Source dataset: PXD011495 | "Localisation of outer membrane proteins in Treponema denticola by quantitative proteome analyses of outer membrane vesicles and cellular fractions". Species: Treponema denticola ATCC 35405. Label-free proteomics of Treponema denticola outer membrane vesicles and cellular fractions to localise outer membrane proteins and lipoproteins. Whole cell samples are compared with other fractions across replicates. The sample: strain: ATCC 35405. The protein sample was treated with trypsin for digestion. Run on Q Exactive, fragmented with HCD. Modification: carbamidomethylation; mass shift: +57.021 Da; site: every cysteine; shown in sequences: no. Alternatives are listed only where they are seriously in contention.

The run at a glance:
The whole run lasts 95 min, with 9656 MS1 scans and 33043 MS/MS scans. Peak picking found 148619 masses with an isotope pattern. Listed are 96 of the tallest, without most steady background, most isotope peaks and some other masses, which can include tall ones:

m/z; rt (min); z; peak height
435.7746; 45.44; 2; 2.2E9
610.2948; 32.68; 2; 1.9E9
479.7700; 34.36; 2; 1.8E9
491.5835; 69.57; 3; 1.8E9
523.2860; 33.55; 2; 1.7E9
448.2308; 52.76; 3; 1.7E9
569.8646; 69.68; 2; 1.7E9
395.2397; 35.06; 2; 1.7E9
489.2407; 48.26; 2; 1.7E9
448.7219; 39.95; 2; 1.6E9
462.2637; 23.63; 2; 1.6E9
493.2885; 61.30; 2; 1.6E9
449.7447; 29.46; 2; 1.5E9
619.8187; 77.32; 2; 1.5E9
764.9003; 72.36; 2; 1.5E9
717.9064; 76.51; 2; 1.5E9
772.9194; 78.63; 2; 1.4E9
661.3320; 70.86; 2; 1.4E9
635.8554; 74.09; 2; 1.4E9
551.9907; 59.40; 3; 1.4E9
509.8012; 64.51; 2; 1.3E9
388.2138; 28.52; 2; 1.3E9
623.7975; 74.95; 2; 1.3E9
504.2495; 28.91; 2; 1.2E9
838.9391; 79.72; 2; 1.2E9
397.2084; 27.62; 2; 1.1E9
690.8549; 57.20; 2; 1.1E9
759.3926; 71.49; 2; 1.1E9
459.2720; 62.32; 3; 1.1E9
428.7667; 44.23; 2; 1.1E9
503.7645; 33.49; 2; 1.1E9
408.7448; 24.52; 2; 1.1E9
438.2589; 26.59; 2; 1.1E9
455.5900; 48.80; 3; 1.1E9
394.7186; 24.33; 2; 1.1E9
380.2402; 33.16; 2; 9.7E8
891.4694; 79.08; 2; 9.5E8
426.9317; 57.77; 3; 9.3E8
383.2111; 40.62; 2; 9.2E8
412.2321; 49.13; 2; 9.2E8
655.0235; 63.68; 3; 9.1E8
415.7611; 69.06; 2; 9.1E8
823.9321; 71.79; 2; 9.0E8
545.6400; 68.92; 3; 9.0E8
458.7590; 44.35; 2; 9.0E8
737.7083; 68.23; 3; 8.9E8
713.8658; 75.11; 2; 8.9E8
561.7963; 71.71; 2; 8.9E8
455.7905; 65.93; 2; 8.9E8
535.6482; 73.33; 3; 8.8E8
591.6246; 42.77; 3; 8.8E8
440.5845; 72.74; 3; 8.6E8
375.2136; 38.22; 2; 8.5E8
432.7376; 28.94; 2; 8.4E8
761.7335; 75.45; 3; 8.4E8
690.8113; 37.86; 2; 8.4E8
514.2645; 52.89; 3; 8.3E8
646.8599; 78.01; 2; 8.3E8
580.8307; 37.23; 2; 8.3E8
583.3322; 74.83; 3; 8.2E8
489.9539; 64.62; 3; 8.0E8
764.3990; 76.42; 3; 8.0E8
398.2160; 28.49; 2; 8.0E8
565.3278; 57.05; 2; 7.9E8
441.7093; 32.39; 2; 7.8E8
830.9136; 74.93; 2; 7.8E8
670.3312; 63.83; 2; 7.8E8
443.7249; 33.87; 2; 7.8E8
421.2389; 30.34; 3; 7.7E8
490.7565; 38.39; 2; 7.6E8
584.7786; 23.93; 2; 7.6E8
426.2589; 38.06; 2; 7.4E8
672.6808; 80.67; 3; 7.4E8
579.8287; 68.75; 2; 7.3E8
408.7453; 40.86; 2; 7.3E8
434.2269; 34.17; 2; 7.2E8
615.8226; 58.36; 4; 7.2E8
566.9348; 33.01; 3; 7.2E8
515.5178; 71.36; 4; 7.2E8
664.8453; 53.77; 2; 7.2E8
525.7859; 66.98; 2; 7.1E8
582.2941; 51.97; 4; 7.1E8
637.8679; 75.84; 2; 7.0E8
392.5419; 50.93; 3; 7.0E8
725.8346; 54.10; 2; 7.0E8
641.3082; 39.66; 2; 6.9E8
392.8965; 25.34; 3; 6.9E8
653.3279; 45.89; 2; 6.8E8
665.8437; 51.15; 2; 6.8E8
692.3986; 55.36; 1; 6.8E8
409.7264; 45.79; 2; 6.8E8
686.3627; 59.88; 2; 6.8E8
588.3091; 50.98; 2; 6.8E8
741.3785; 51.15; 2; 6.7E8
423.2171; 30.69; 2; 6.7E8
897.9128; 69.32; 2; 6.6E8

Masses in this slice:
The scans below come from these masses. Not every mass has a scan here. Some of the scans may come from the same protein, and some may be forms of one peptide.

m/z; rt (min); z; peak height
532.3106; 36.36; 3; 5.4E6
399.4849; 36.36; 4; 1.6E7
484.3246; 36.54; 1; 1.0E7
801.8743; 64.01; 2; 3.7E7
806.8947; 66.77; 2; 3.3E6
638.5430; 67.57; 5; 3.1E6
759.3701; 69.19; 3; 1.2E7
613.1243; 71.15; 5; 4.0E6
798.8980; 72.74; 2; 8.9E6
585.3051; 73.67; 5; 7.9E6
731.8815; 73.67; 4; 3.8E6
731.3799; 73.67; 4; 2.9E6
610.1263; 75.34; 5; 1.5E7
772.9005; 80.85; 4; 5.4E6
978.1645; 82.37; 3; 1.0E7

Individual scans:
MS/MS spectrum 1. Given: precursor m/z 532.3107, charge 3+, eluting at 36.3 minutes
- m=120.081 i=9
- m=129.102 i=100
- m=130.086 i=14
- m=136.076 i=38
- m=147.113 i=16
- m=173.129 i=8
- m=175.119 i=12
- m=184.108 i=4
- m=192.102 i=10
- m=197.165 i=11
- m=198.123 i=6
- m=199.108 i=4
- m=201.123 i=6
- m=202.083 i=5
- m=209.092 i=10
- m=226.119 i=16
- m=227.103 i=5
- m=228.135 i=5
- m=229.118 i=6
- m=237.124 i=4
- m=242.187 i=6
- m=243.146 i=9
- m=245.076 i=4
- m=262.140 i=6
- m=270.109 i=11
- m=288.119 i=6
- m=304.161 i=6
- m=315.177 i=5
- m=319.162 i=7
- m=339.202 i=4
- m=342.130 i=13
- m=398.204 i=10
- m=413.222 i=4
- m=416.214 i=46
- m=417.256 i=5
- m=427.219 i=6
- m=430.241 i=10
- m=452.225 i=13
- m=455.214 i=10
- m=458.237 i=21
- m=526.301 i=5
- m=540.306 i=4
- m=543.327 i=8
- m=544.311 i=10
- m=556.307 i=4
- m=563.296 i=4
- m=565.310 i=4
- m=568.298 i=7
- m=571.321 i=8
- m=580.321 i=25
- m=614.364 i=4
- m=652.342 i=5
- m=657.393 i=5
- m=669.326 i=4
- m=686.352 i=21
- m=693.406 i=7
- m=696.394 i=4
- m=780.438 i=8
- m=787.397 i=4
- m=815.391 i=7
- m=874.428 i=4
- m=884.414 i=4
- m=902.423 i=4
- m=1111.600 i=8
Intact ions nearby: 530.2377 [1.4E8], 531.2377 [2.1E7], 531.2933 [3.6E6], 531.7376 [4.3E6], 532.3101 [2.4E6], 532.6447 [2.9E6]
Ion assignments:
* 147.113 = y1
* 262.140 = y2
* 319.162 = y3
* 416.214 = y4
* 544.311 = y5
* 657.393 = y6
* 1111.600 = y10
* 556.307 = y10++
* 242.187 = b2
* 129.102 = y1-H2O
* 130.086 = y1-NH3
* 398.204 = y4-H2O
* 339.202 = b3-NH3
* 270.109 = internal PGD
* 342.130 = internal PED
* 455.214 = internal PEDI
* 568.298 = internal PEDIL
* 696.394 = internal PEDILK
Sequence: KINKPEDILKPGDK, probability 99%

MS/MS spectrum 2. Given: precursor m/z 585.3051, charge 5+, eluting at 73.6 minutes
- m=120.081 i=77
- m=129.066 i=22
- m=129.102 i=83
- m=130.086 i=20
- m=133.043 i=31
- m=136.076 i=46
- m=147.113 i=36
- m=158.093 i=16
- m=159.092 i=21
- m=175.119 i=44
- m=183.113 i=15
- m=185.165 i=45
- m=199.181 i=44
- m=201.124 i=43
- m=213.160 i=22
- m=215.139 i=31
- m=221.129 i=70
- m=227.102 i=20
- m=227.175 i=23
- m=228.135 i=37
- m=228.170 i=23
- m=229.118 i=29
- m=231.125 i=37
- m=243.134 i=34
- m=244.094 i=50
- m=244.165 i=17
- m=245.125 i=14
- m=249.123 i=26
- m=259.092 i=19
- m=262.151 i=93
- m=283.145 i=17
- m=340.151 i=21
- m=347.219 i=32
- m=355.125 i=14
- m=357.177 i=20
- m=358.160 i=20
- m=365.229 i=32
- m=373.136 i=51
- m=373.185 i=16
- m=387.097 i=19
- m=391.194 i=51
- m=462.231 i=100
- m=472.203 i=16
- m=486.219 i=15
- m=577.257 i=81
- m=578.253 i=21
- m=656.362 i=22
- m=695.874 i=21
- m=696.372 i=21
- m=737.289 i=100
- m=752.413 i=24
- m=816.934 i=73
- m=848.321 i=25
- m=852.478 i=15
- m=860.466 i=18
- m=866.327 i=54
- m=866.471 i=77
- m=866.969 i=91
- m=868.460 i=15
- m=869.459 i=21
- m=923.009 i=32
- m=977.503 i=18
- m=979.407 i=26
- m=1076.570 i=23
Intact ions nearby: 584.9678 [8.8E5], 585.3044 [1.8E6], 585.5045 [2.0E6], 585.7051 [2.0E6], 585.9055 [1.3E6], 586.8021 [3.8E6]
Ion assignments:
* 175.119 = y1
* 262.151 = y2
* 391.194 = y3
* 462.231 = y4
* 577.257 = y5
* 737.289 = y6
* 866.327 = y7
* 979.407 = y8
* 228.170 = b2
* 365.229 = b3
* 977.503 = b9
* 1076.570 = b10
* 695.874 = b13++
* 752.413 = b14++
* 816.934 = b15++
* 866.471 = b16++
* 923.009 = b17++
* 158.093 = y1-NH3
* 245.125 = y2-NH3
* 373.185 = y3-H2O
* 848.321 = y7-H2O
* 347.219 = b3-H2O
* 185.165 = internal VI-CO
* 201.124 = internal EV-CO
* 213.160 = internal VI
* 215.139 = internal EL-CO
* 229.118 = internal EV
* 243.134 = internal EL
* 133.043 = C(cam) immonium
* 696.372 = b13++ iso1
* 866.969 = b16++ iso1
Sequence: VKHPGSELEVGKEIEVIVIECDAESR, probability 99%

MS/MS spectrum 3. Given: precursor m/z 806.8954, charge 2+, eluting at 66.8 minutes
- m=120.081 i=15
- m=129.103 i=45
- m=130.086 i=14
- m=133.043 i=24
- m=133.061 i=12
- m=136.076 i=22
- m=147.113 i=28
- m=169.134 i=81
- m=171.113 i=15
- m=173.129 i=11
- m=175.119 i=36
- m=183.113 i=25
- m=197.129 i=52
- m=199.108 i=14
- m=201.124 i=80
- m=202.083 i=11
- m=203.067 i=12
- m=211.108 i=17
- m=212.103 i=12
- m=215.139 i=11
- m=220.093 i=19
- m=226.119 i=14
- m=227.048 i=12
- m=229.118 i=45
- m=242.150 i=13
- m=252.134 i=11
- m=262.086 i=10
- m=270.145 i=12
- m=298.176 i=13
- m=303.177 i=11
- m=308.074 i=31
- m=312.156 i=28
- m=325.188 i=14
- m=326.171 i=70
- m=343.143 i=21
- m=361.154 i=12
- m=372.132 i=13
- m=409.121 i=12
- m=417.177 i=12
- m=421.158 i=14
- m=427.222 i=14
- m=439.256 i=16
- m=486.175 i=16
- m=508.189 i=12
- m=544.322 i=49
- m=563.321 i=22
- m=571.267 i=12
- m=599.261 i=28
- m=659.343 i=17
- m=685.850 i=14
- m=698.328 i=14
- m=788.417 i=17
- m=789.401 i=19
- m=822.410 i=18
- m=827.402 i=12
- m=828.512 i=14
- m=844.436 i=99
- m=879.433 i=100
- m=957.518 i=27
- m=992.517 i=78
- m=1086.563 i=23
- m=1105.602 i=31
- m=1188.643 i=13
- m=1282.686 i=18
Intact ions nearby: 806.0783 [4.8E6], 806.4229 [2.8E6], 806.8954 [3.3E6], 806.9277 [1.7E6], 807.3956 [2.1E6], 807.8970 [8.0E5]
Ion assignments:
* 175.119 = y1
* 303.177 = y3
* 544.322 = y5
* 659.343 = y6
* 822.410 = y7
* 879.433 = y8
* 992.517 = y9
* 1105.602 = y10
* 201.124 = b2
* 361.154 = b3
* 508.189 = b4
* 1188.643 = y11-CH4SO
* 698.328 = y12-NH3++
* 183.113 = b2-H2O
* 343.143 = b3-H2O
* 173.129 = a2
* 409.121 = internal TCM(+15.99)
* 421.158 = internal CM(+15.99)I
* 133.043 = C(cam) immonium
* 136.076 = Y immonium
Sequence: VTCM(+15.99)ILGYDIQAGR, probability 99%

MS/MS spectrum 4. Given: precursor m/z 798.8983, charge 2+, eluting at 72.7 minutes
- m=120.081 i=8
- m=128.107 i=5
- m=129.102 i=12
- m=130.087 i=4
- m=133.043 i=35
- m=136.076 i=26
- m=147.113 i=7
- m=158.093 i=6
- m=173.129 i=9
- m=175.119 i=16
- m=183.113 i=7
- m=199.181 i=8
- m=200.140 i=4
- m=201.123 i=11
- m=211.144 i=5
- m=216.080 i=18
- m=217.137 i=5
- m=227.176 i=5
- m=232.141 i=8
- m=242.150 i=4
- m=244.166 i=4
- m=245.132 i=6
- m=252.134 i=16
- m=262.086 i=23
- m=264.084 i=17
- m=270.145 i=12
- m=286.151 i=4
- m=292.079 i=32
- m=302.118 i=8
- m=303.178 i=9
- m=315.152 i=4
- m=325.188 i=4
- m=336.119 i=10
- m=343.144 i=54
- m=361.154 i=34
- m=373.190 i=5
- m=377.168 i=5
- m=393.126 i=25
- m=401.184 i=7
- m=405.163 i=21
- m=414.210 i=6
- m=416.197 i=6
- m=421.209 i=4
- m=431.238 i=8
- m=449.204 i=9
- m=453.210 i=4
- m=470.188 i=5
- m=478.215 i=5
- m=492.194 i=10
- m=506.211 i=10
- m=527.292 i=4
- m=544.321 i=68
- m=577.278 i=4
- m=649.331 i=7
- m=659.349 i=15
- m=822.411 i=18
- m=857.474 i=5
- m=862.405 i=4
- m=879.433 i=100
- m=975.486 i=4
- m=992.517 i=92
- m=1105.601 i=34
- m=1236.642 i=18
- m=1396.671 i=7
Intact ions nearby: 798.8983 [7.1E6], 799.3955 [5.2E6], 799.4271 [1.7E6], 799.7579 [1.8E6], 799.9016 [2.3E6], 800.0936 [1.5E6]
Compared with scan 3, this peptide measures about 15.99 Da lighter. The peaks in common include scan 3's y1, y3, y5, y6, y7, y8, y9 and y10. Shifted by that mass: that scan's b4 to 492.194.
Ion assignments:
* 175.119 = y1
* 232.141 = y2
* 303.178 = y3
* 431.238 = y4
* 544.321 = y5
* 659.349 = y6
* 822.411 = y7
* 879.433 = y8
* 992.517 = y9
* 1105.601 = y10
* 1236.642 = y11
* 1396.671 = y12
* 201.123 = b2
* 361.154 = b3
* 492.194 = b4
* 158.093 = y1-NH3
* 286.151 = y3-NH3
* 414.210 = y4-NH3
* 527.292 = y5-NH3
* 862.405 = y8-NH3
* 975.486 = y9-NH3
* 183.113 = b2-H2O
* 343.144 = b3-H2O
* 173.129 = a2
* 199.181 = internal IL-CO
* 217.137 = internal MI-CO
* 227.176 = internal IL
* 242.150 = internal IQ
* 245.132 = internal MI
* 262.086 = internal TC
* 264.084 = internal CM-CO
* 292.079 = internal CM
* 336.119 = internal GYD
* 393.126 = internal TCM
* 405.163 = internal CMI
* 449.204 = internal LGYD
* 506.211 = internal TCMI
* 133.043 = C(cam) immonium
* 136.076 = Y immonium
Sequence: VTCMILGYDIQAGR, probability 99%

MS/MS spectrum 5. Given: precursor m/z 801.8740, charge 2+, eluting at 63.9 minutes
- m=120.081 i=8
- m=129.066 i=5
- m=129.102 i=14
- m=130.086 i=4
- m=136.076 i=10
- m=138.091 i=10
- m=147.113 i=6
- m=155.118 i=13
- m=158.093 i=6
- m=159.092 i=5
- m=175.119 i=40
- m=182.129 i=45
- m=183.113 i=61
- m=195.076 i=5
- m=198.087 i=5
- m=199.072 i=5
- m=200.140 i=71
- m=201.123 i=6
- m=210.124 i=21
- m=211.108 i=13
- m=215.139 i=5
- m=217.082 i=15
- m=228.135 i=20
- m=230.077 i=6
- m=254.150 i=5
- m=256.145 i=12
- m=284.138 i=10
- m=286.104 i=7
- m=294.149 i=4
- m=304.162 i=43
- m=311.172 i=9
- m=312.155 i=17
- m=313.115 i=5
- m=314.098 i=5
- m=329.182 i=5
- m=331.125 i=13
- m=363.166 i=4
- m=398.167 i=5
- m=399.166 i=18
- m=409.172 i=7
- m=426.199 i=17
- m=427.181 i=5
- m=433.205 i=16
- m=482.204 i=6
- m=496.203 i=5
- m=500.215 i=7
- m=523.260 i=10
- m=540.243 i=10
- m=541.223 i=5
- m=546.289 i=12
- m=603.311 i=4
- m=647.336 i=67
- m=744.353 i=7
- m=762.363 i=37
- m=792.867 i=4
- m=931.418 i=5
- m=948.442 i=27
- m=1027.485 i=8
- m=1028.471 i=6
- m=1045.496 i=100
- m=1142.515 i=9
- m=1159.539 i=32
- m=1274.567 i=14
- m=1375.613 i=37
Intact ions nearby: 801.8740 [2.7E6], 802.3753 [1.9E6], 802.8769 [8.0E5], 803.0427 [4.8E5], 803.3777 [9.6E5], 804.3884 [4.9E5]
Ion assignments:
* 175.119 = y1
* 304.162 = y2
* 433.205 = y3
* 546.289 = y4
* 647.336 = y5
* 762.363 = y6
* 948.442 = y7
* 1045.496 = y8
* 1159.539 = y9
* 1274.567 = y10
* 1375.613 = y11
* 228.135 = b2
* 329.182 = b3
* 158.093 = y1-NH3
* 744.353 = y6-H2O
* 931.418 = y7-NH3
* 1027.485 = y8-H2O
* 1028.471 = y8-NH3
* 1142.515 = y9-NH3
* 210.124 = b2-H2O
* 211.108 = b2-NH3
* 311.172 = b3-H2O
* 312.155 = b3-NH3
* 426.199 = b4-H2O
* 427.181 = b4-NH3
* 540.243 = b5-H2O
* 541.223 = b5-NH3
* 200.140 = a2
* 792.867 = precursor-H2O++
* 183.113 = internal VT-H2O
* 199.072 = internal TD-H2O
* 201.123 = internal VT
* 215.139 = internal TI
* 217.082 = internal TD
* 230.077 = internal DN
* 256.145 = internal PW-CO
* 284.138 = internal PW
* 313.115 = internal TDN-H2O
* 331.125 = internal TDN
* 399.166 = internal PWD
* 500.215 = internal PWDT
* 159.092 = W immonium
Sequence: QVTDNPWDTIEER, probability 99%

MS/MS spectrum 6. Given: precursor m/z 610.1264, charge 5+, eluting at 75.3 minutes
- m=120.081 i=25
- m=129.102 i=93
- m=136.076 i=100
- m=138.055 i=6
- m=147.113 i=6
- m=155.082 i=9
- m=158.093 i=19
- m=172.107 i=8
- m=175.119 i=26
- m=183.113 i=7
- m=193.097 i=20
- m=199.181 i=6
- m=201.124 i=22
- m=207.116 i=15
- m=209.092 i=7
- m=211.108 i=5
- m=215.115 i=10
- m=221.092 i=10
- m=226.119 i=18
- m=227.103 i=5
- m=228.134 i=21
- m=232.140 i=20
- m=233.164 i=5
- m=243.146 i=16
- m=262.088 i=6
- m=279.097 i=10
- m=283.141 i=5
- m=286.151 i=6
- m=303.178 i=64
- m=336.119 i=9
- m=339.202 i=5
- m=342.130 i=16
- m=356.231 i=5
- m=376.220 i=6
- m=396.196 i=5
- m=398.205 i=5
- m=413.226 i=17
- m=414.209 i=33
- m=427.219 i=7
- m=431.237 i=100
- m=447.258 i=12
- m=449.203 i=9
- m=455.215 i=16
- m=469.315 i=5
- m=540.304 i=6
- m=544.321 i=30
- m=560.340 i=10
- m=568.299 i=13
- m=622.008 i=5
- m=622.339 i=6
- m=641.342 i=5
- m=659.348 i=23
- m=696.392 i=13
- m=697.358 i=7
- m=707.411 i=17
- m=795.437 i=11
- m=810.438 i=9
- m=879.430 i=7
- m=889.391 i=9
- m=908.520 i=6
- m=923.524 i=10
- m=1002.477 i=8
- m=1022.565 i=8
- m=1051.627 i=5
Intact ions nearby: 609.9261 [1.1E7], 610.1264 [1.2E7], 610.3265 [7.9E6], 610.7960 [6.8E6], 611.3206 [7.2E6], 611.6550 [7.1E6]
Ion assignments:
* 175.119 = y1
* 232.140 = y2
* 303.178 = y3
* 431.237 = y4
* 544.321 = y5
* 659.348 = y6
* 879.430 = y8
* 228.134 = b2
* 356.231 = b3
* 697.358 = b6
* 810.438 = b7
* 923.524 = b8
* 158.093 = y1-NH3
* 215.115 = y2-NH3
* 286.151 = y3-NH3
* 413.226 = y4-H2O
* 414.209 = y4-NH3
* 641.342 = y6-H2O
* 211.108 = b2-NH3
* 339.202 = b3-NH3
* 155.082 = internal PG
* 183.113 = internal VT-H2O
* 193.097 = internal GY-CO
* 201.124 = internal VT
* 209.092 = internal PE-H2O
* 221.092 = internal GY
* 227.103 = internal PE
* 243.146 = internal NK
* 262.088 = internal TC
* 279.097 = internal YD
* 336.119 = internal GYD
* 342.130 = internal PED
* 398.205 = internal KPGD
* 447.258 = internal ILGY
* 449.203 = internal LGYD
* 455.215 = internal PEDI
* 568.299 = internal PEDIL
* 696.392 = internal PEDILK
* 136.076 = Y immonium
Sequence: INKPEDILKPGDKVTCMILGYDIQAGR picked at isotope +2, probability 99%

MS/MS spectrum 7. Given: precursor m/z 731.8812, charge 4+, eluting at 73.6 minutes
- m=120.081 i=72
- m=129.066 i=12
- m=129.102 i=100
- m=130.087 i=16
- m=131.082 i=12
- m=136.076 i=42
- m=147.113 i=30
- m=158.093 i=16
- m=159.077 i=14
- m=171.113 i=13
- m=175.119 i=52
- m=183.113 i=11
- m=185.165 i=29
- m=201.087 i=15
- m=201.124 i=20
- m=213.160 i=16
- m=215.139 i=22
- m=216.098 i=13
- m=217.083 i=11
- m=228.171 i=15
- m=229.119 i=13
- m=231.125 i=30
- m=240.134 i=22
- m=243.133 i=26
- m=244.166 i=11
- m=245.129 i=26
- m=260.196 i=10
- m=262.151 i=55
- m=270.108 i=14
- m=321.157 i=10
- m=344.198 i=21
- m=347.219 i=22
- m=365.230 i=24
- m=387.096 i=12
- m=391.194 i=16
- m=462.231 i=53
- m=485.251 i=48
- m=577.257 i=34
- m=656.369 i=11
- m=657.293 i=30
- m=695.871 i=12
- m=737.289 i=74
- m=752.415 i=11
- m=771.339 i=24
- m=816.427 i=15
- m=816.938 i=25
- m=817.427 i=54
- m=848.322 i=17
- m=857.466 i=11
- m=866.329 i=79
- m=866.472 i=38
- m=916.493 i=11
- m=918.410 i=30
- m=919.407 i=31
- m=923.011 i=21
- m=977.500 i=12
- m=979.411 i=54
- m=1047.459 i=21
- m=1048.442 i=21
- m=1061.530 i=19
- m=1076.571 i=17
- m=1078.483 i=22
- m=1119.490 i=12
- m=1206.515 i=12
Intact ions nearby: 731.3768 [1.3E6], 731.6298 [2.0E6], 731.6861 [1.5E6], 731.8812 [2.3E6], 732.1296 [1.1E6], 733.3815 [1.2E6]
Ion assignments:
* 175.119 = y1
* 262.151 = y2
* 391.194 = y3
* 462.231 = y4
* 577.257 = y5
* 737.289 = y6
* 866.329 = y7
* 979.411 = y8
* 1078.483 = y9
* 228.171 = b2
* 365.230 = b3
* 977.500 = b9
* 1076.571 = b10
* 695.871 = b13++
* 752.415 = b14++
* 816.938 = b15++
* 866.472 = b16++
* 923.011 = b17++
* 158.093 = y1-NH3
* 848.322 = y7-H2O
* 347.219 = b3-H2O
* 857.466 = b16-H2O++
* 185.165 = internal VI-CO
* 201.087 = internal AE
* 201.124 = internal EV-CO
* 213.160 = internal VI
* 215.139 = internal EL-CO
* 217.083 = internal SE
* 229.119 = internal EV
* 243.133 = internal EL
Sequence: VKHPGSELEVGKEIEVIVIECDAESR picked at isotope +2, probability 99%

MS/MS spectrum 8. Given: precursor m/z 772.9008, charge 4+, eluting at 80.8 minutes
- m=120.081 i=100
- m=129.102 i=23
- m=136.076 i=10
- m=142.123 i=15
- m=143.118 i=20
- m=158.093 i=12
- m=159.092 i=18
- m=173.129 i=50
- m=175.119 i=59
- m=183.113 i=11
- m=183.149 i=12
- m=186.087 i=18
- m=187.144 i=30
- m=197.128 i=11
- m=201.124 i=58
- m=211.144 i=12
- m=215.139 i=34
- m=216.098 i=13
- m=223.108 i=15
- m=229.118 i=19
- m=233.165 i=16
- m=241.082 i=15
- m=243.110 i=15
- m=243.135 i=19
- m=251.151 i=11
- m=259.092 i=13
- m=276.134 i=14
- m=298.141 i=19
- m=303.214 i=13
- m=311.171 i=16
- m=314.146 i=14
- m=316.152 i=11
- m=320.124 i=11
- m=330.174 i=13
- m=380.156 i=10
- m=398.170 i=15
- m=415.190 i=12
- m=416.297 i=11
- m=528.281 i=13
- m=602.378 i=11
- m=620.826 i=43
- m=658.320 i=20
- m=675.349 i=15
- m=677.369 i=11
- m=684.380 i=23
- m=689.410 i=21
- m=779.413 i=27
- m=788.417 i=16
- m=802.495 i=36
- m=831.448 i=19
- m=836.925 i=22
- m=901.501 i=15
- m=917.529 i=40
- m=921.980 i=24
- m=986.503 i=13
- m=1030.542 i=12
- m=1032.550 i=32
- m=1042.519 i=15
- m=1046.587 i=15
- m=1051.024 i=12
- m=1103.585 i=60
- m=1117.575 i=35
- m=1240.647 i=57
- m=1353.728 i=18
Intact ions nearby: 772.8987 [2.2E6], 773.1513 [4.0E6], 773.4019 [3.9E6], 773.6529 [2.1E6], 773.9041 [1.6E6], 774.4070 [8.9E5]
Ion assignments:
* 175.119 = y1
* 303.214 = y2
* 416.297 = y3
* 602.378 = y4
* 689.410 = y5
* 802.495 = y6
* 917.529 = y7
* 1032.550 = y8
* 1103.585 = y9
* 1240.647 = y10
* 620.826 = y10++
* 1353.728 = y11
* 677.369 = y11++
* 779.413 = y13++
* 836.925 = y14++
* 921.980 = y16++
* 986.503 = y17++
* 1051.024 = y18++
* 215.139 = b2
* 528.281 = b6
* 675.349 = b7
* 158.093 = y1-NH3
* 1042.519 = y18-NH3++
* 197.128 = b2-H2O
* 311.171 = b3-H2O
* 658.320 = b7-NH3
* 187.144 = a2
* 173.129 = internal IS-CO
* 183.113 = internal IS-H2O
* 186.087 = internal NA
* 201.124 = internal IS
* 216.098 = internal TN
* 229.118 = internal ID
* 241.082 = internal EE-H2O
* 243.110 = internal NAG
* 243.135 = internal LE
* 251.151 = internal LH
* 259.092 = internal EE
* 276.134 = internal GAF
* 298.141 = internal DIS-H2O
* 314.146 = internal NAGA
* 316.152 = internal DIS
* 320.124 = internal DGF
* 120.081 = F immonium
* 159.092 = W immonium
Sequence: ITNAGAFISLEEGIDGFLHADDISWIKR, probability 99%

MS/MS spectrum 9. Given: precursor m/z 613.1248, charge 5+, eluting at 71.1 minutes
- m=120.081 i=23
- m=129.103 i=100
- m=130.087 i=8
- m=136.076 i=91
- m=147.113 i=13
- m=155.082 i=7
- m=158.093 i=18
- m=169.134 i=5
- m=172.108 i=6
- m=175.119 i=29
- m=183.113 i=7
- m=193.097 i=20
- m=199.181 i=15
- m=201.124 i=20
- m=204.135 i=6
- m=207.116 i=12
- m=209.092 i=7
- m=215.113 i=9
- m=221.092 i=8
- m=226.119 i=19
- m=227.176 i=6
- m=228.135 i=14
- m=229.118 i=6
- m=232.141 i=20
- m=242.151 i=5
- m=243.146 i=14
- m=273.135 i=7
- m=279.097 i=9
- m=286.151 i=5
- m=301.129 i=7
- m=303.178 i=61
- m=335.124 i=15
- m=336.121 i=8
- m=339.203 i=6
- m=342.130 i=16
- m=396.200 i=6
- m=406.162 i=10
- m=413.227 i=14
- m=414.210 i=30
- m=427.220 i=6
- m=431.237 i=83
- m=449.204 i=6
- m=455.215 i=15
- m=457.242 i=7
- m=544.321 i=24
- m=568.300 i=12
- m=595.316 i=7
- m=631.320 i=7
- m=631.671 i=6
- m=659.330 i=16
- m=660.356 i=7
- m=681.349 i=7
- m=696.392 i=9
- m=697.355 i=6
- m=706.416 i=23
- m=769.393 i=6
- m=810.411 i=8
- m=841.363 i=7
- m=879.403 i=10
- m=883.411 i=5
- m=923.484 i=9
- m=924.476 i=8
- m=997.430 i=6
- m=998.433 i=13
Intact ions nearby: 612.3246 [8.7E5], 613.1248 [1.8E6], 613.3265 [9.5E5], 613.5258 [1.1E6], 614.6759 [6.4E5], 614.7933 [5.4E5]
Ion assignments:
* 175.119 = y1
* 232.141 = y2
* 303.178 = y3
* 431.237 = y4
* 544.321 = y5
* 228.135 = b2
* 697.355 = b6
* 158.093 = y1-NH3
* 215.113 = y2-NH3
* 286.151 = y3-NH3
* 413.227 = y4-H2O
* 414.210 = y4-NH3
* 339.203 = b3-NH3
* 336.121 = internal GYD
* 342.130 = internal PED
* 449.204 = internal LGYD
* 455.215 = internal PEDI
* 568.300 = internal PEDIL
* 696.392 = internal PEDILK
* 136.076 = Y immonium
Sequence: INKPEDILKPGDKVTCM(+15.99)ILGYDIQAGR picked at isotope +1, probability 80%; or INKPEDILKP(+15.99)GDKVTCMILGYDIQAGR picked at isotope +1, probability 10%
Positional isomers that this scan does not fully resolve.

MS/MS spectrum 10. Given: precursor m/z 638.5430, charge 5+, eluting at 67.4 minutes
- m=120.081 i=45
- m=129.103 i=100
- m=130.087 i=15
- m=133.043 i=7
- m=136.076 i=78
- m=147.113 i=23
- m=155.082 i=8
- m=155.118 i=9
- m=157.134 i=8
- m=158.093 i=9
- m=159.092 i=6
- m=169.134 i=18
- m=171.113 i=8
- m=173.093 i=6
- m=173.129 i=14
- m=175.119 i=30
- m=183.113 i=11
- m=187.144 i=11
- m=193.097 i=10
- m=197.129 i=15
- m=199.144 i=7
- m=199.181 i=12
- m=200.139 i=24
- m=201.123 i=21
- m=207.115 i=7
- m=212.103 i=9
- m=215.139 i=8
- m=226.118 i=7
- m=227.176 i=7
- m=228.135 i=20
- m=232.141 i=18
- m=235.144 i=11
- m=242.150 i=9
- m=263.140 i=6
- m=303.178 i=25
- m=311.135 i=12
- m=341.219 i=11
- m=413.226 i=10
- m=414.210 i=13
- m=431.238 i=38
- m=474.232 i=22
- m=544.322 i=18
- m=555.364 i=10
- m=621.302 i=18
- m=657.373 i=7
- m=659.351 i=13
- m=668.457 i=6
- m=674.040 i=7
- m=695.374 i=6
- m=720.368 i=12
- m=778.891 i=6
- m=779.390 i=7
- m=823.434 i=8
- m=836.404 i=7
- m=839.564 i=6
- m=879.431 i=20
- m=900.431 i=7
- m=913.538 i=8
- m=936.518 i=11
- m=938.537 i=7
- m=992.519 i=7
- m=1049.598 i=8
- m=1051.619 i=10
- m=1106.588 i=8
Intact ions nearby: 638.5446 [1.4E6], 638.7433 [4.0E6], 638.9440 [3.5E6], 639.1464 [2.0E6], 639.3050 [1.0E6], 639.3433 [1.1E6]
Compared with scan 3, the neutral mass is about 1575.90 Da heavier. Shared peaks include that scan's y1, y3, y5, y6, y8 and y9.
Ion assignments:
* 175.119 = y1
* 232.141 = y2
* 303.178 = y3
* 431.238 = y4
* 544.322 = y5
* 659.351 = y6
* 879.431 = y8
* 992.519 = y9
* 413.226 = b7++
* 938.537 = b8
* 1051.619 = b9
* 695.374 = b18+++
* 158.093 = y1-NH3
* 414.210 = y4-NH3
* 133.043 = C(cam) immonium
* 136.076 = Y immonium
Sequence: KINKPEDILKPGDKVTCM(+15.99)ILGYDIQAGR, probability 90%

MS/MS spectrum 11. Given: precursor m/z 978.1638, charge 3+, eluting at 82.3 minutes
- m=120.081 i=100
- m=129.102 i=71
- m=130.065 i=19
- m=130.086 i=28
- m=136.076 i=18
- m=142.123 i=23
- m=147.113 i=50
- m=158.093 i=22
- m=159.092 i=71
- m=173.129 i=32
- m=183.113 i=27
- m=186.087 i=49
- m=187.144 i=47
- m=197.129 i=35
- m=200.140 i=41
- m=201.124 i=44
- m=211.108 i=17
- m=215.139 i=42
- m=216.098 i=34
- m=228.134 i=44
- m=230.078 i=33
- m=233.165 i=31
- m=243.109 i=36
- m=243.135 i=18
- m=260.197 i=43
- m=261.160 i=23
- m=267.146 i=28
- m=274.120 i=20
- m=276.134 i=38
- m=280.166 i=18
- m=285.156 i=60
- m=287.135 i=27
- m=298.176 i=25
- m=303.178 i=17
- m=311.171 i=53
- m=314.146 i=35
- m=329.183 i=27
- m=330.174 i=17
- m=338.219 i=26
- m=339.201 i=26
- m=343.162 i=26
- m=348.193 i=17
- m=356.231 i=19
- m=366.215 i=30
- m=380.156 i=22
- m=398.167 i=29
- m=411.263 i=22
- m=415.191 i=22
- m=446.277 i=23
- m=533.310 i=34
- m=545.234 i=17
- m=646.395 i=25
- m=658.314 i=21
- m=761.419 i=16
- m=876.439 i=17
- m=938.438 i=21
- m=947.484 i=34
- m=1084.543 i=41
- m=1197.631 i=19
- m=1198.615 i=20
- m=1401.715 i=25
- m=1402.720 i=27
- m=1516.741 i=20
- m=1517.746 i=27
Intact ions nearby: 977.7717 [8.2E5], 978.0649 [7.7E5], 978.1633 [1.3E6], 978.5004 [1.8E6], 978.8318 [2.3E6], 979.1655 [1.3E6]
Compared with scan 8, this peptide measures about 156.10 Da lighter. Shared peaks include that scan's b2. Shifted by that mass: that scan's y2 to 147.113 (y1 here), y3 to 260.197 (y2 here), y4 to 446.277 (y3 here), y5 to 533.310 (y4 here), y6 to 646.395 (y5 here).
Ion assignments:
* 147.113 = y1
* 260.197 = y2
* 446.277 = y3
* 533.310 = y4
* 646.395 = y5
* 761.419 = y6
* 876.439 = y7
* 947.484 = y8
* 1084.543 = y9
* 1197.631 = y10
* 1401.715 = y12
* 1516.741 = y13
* 215.139 = b2
* 329.183 = b3
* 129.102 = y1-H2O
* 130.086 = y1-NH3
* 197.129 = b2-H2O
* 311.171 = b3-H2O
* 658.314 = b7-NH3
* 187.144 = a2
* 243.109 = internal NAG
* 276.134 = internal GAF
* 287.135 = internal TNA
* 314.146 = internal NAGA
* 343.162 = internal GIDG
* 348.193 = internal FIS
* 120.081 = F immonium
* 159.092 = W immonium
* 1402.720 = y12 iso1
* 1517.746 = y13 iso1
Sequence: ITNAGAFISLEEGIDGFLHADDISWIK, probability 99%

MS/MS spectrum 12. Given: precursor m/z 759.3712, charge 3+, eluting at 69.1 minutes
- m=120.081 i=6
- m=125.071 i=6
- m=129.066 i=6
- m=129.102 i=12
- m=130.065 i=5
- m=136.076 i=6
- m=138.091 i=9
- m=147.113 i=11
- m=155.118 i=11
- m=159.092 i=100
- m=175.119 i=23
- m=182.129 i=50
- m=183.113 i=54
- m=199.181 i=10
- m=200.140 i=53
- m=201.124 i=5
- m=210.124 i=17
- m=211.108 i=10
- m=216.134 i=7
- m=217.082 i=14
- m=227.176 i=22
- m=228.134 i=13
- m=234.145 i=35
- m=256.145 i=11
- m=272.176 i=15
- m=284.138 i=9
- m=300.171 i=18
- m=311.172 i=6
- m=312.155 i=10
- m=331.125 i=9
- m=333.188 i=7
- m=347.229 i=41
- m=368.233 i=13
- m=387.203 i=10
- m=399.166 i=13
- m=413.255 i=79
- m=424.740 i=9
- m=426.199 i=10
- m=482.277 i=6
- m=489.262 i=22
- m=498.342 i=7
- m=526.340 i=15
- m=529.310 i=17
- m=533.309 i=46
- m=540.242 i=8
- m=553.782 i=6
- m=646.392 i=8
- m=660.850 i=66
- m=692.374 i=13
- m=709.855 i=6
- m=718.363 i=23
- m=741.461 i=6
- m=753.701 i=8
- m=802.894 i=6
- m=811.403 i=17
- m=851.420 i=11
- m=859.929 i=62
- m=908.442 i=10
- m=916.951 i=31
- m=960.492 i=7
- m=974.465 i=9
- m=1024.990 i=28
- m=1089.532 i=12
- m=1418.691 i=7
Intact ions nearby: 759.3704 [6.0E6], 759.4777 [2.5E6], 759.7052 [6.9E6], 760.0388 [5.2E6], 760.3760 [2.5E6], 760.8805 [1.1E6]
Ion assignments:
* 175.119 = y1
* 333.188 = y3
* 529.310 = y5
* 692.374 = y6
* 424.740 = y7++
* 489.262 = y8++
* 553.782 = y9++
* 660.850 = y11++
* 718.363 = y12++
* 811.403 = y13++
* 859.929 = y14++
* 916.951 = y15++
* 974.465 = y16++
* 1024.990 = y17++
* 228.134 = b2
* 960.492 = y8-NH3
* 1089.532 = y9-NH3
* 1418.691 = y12-NH3
* 709.855 = y12-NH3++
* 802.894 = y13-NH3++
* 851.420 = y14-NH3++
* 908.442 = y15-NH3++
* 210.124 = b2-H2O
* 211.108 = b2-NH3
* 311.172 = b3-H2O
* 312.155 = b3-NH3
* 426.199 = b4-H2O
* 540.242 = b5-H2O
* 200.140 = a2
* 753.701 = precursor-NH3+++
* 183.113 = internal VT-H2O
* 201.124 = internal VT
* 217.082 = internal TD
* 256.145 = internal PW-CO
* 284.138 = internal PW
* 331.125 = internal TDN
* 399.166 = internal PWD
* 136.076 = Y immonium
* 159.092 = W immonium
Sequence: QVTDNPWDTIEERYPVGTR, probability 99%

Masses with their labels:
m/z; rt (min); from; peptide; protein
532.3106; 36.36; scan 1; KINKPEDILKPGDK; cmk
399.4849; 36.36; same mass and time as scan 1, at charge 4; KINKPEDILKPGDK; cmk
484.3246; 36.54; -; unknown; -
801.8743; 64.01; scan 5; QVTDNPWDTIEER; cmk
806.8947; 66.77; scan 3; VTCM(+15.99)ILGYDIQAGR; cmk
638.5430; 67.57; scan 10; KINKPEDILKPGDKVTCM(+15.99)ILGYDIQAGR; cmk
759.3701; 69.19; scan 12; QVTDNPWDTIEERYPVGTR; cmk
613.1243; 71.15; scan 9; INKPEDILKPGDKVTCM(+15.99)ILGYDIQAGR picked at isotope +1 (site uncertain); cmk
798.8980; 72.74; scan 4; VTCMILGYDIQAGR; cmk
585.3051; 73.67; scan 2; VKHPGSELEVGKEIEVIVIECDAESR; cmk
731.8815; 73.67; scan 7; VKHPGSELEVGKEIEVIVIECDAESR picked at isotope +2; cmk
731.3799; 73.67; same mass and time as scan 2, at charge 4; VKHPGSELEVGKEIEVIVIECDAESR; cmk
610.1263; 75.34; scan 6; INKPEDILKPGDKVTCMILGYDIQAGR picked at isotope +2; cmk
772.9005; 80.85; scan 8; ITNAGAFISLEEGIDGFLHADDISWIKR; cmk
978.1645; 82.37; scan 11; ITNAGAFISLEEGIDGFLHADDISWIK; cmk

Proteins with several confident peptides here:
- Scans 1, 2, 3, 4, 5, 6, 7, 8, 9, 10, 11 and 12: 9 peptides of Cytidylate kinase (cmk, Q73KY7). These scans cover residues 565-592, 599-617 and 625-678 of its 811 residues.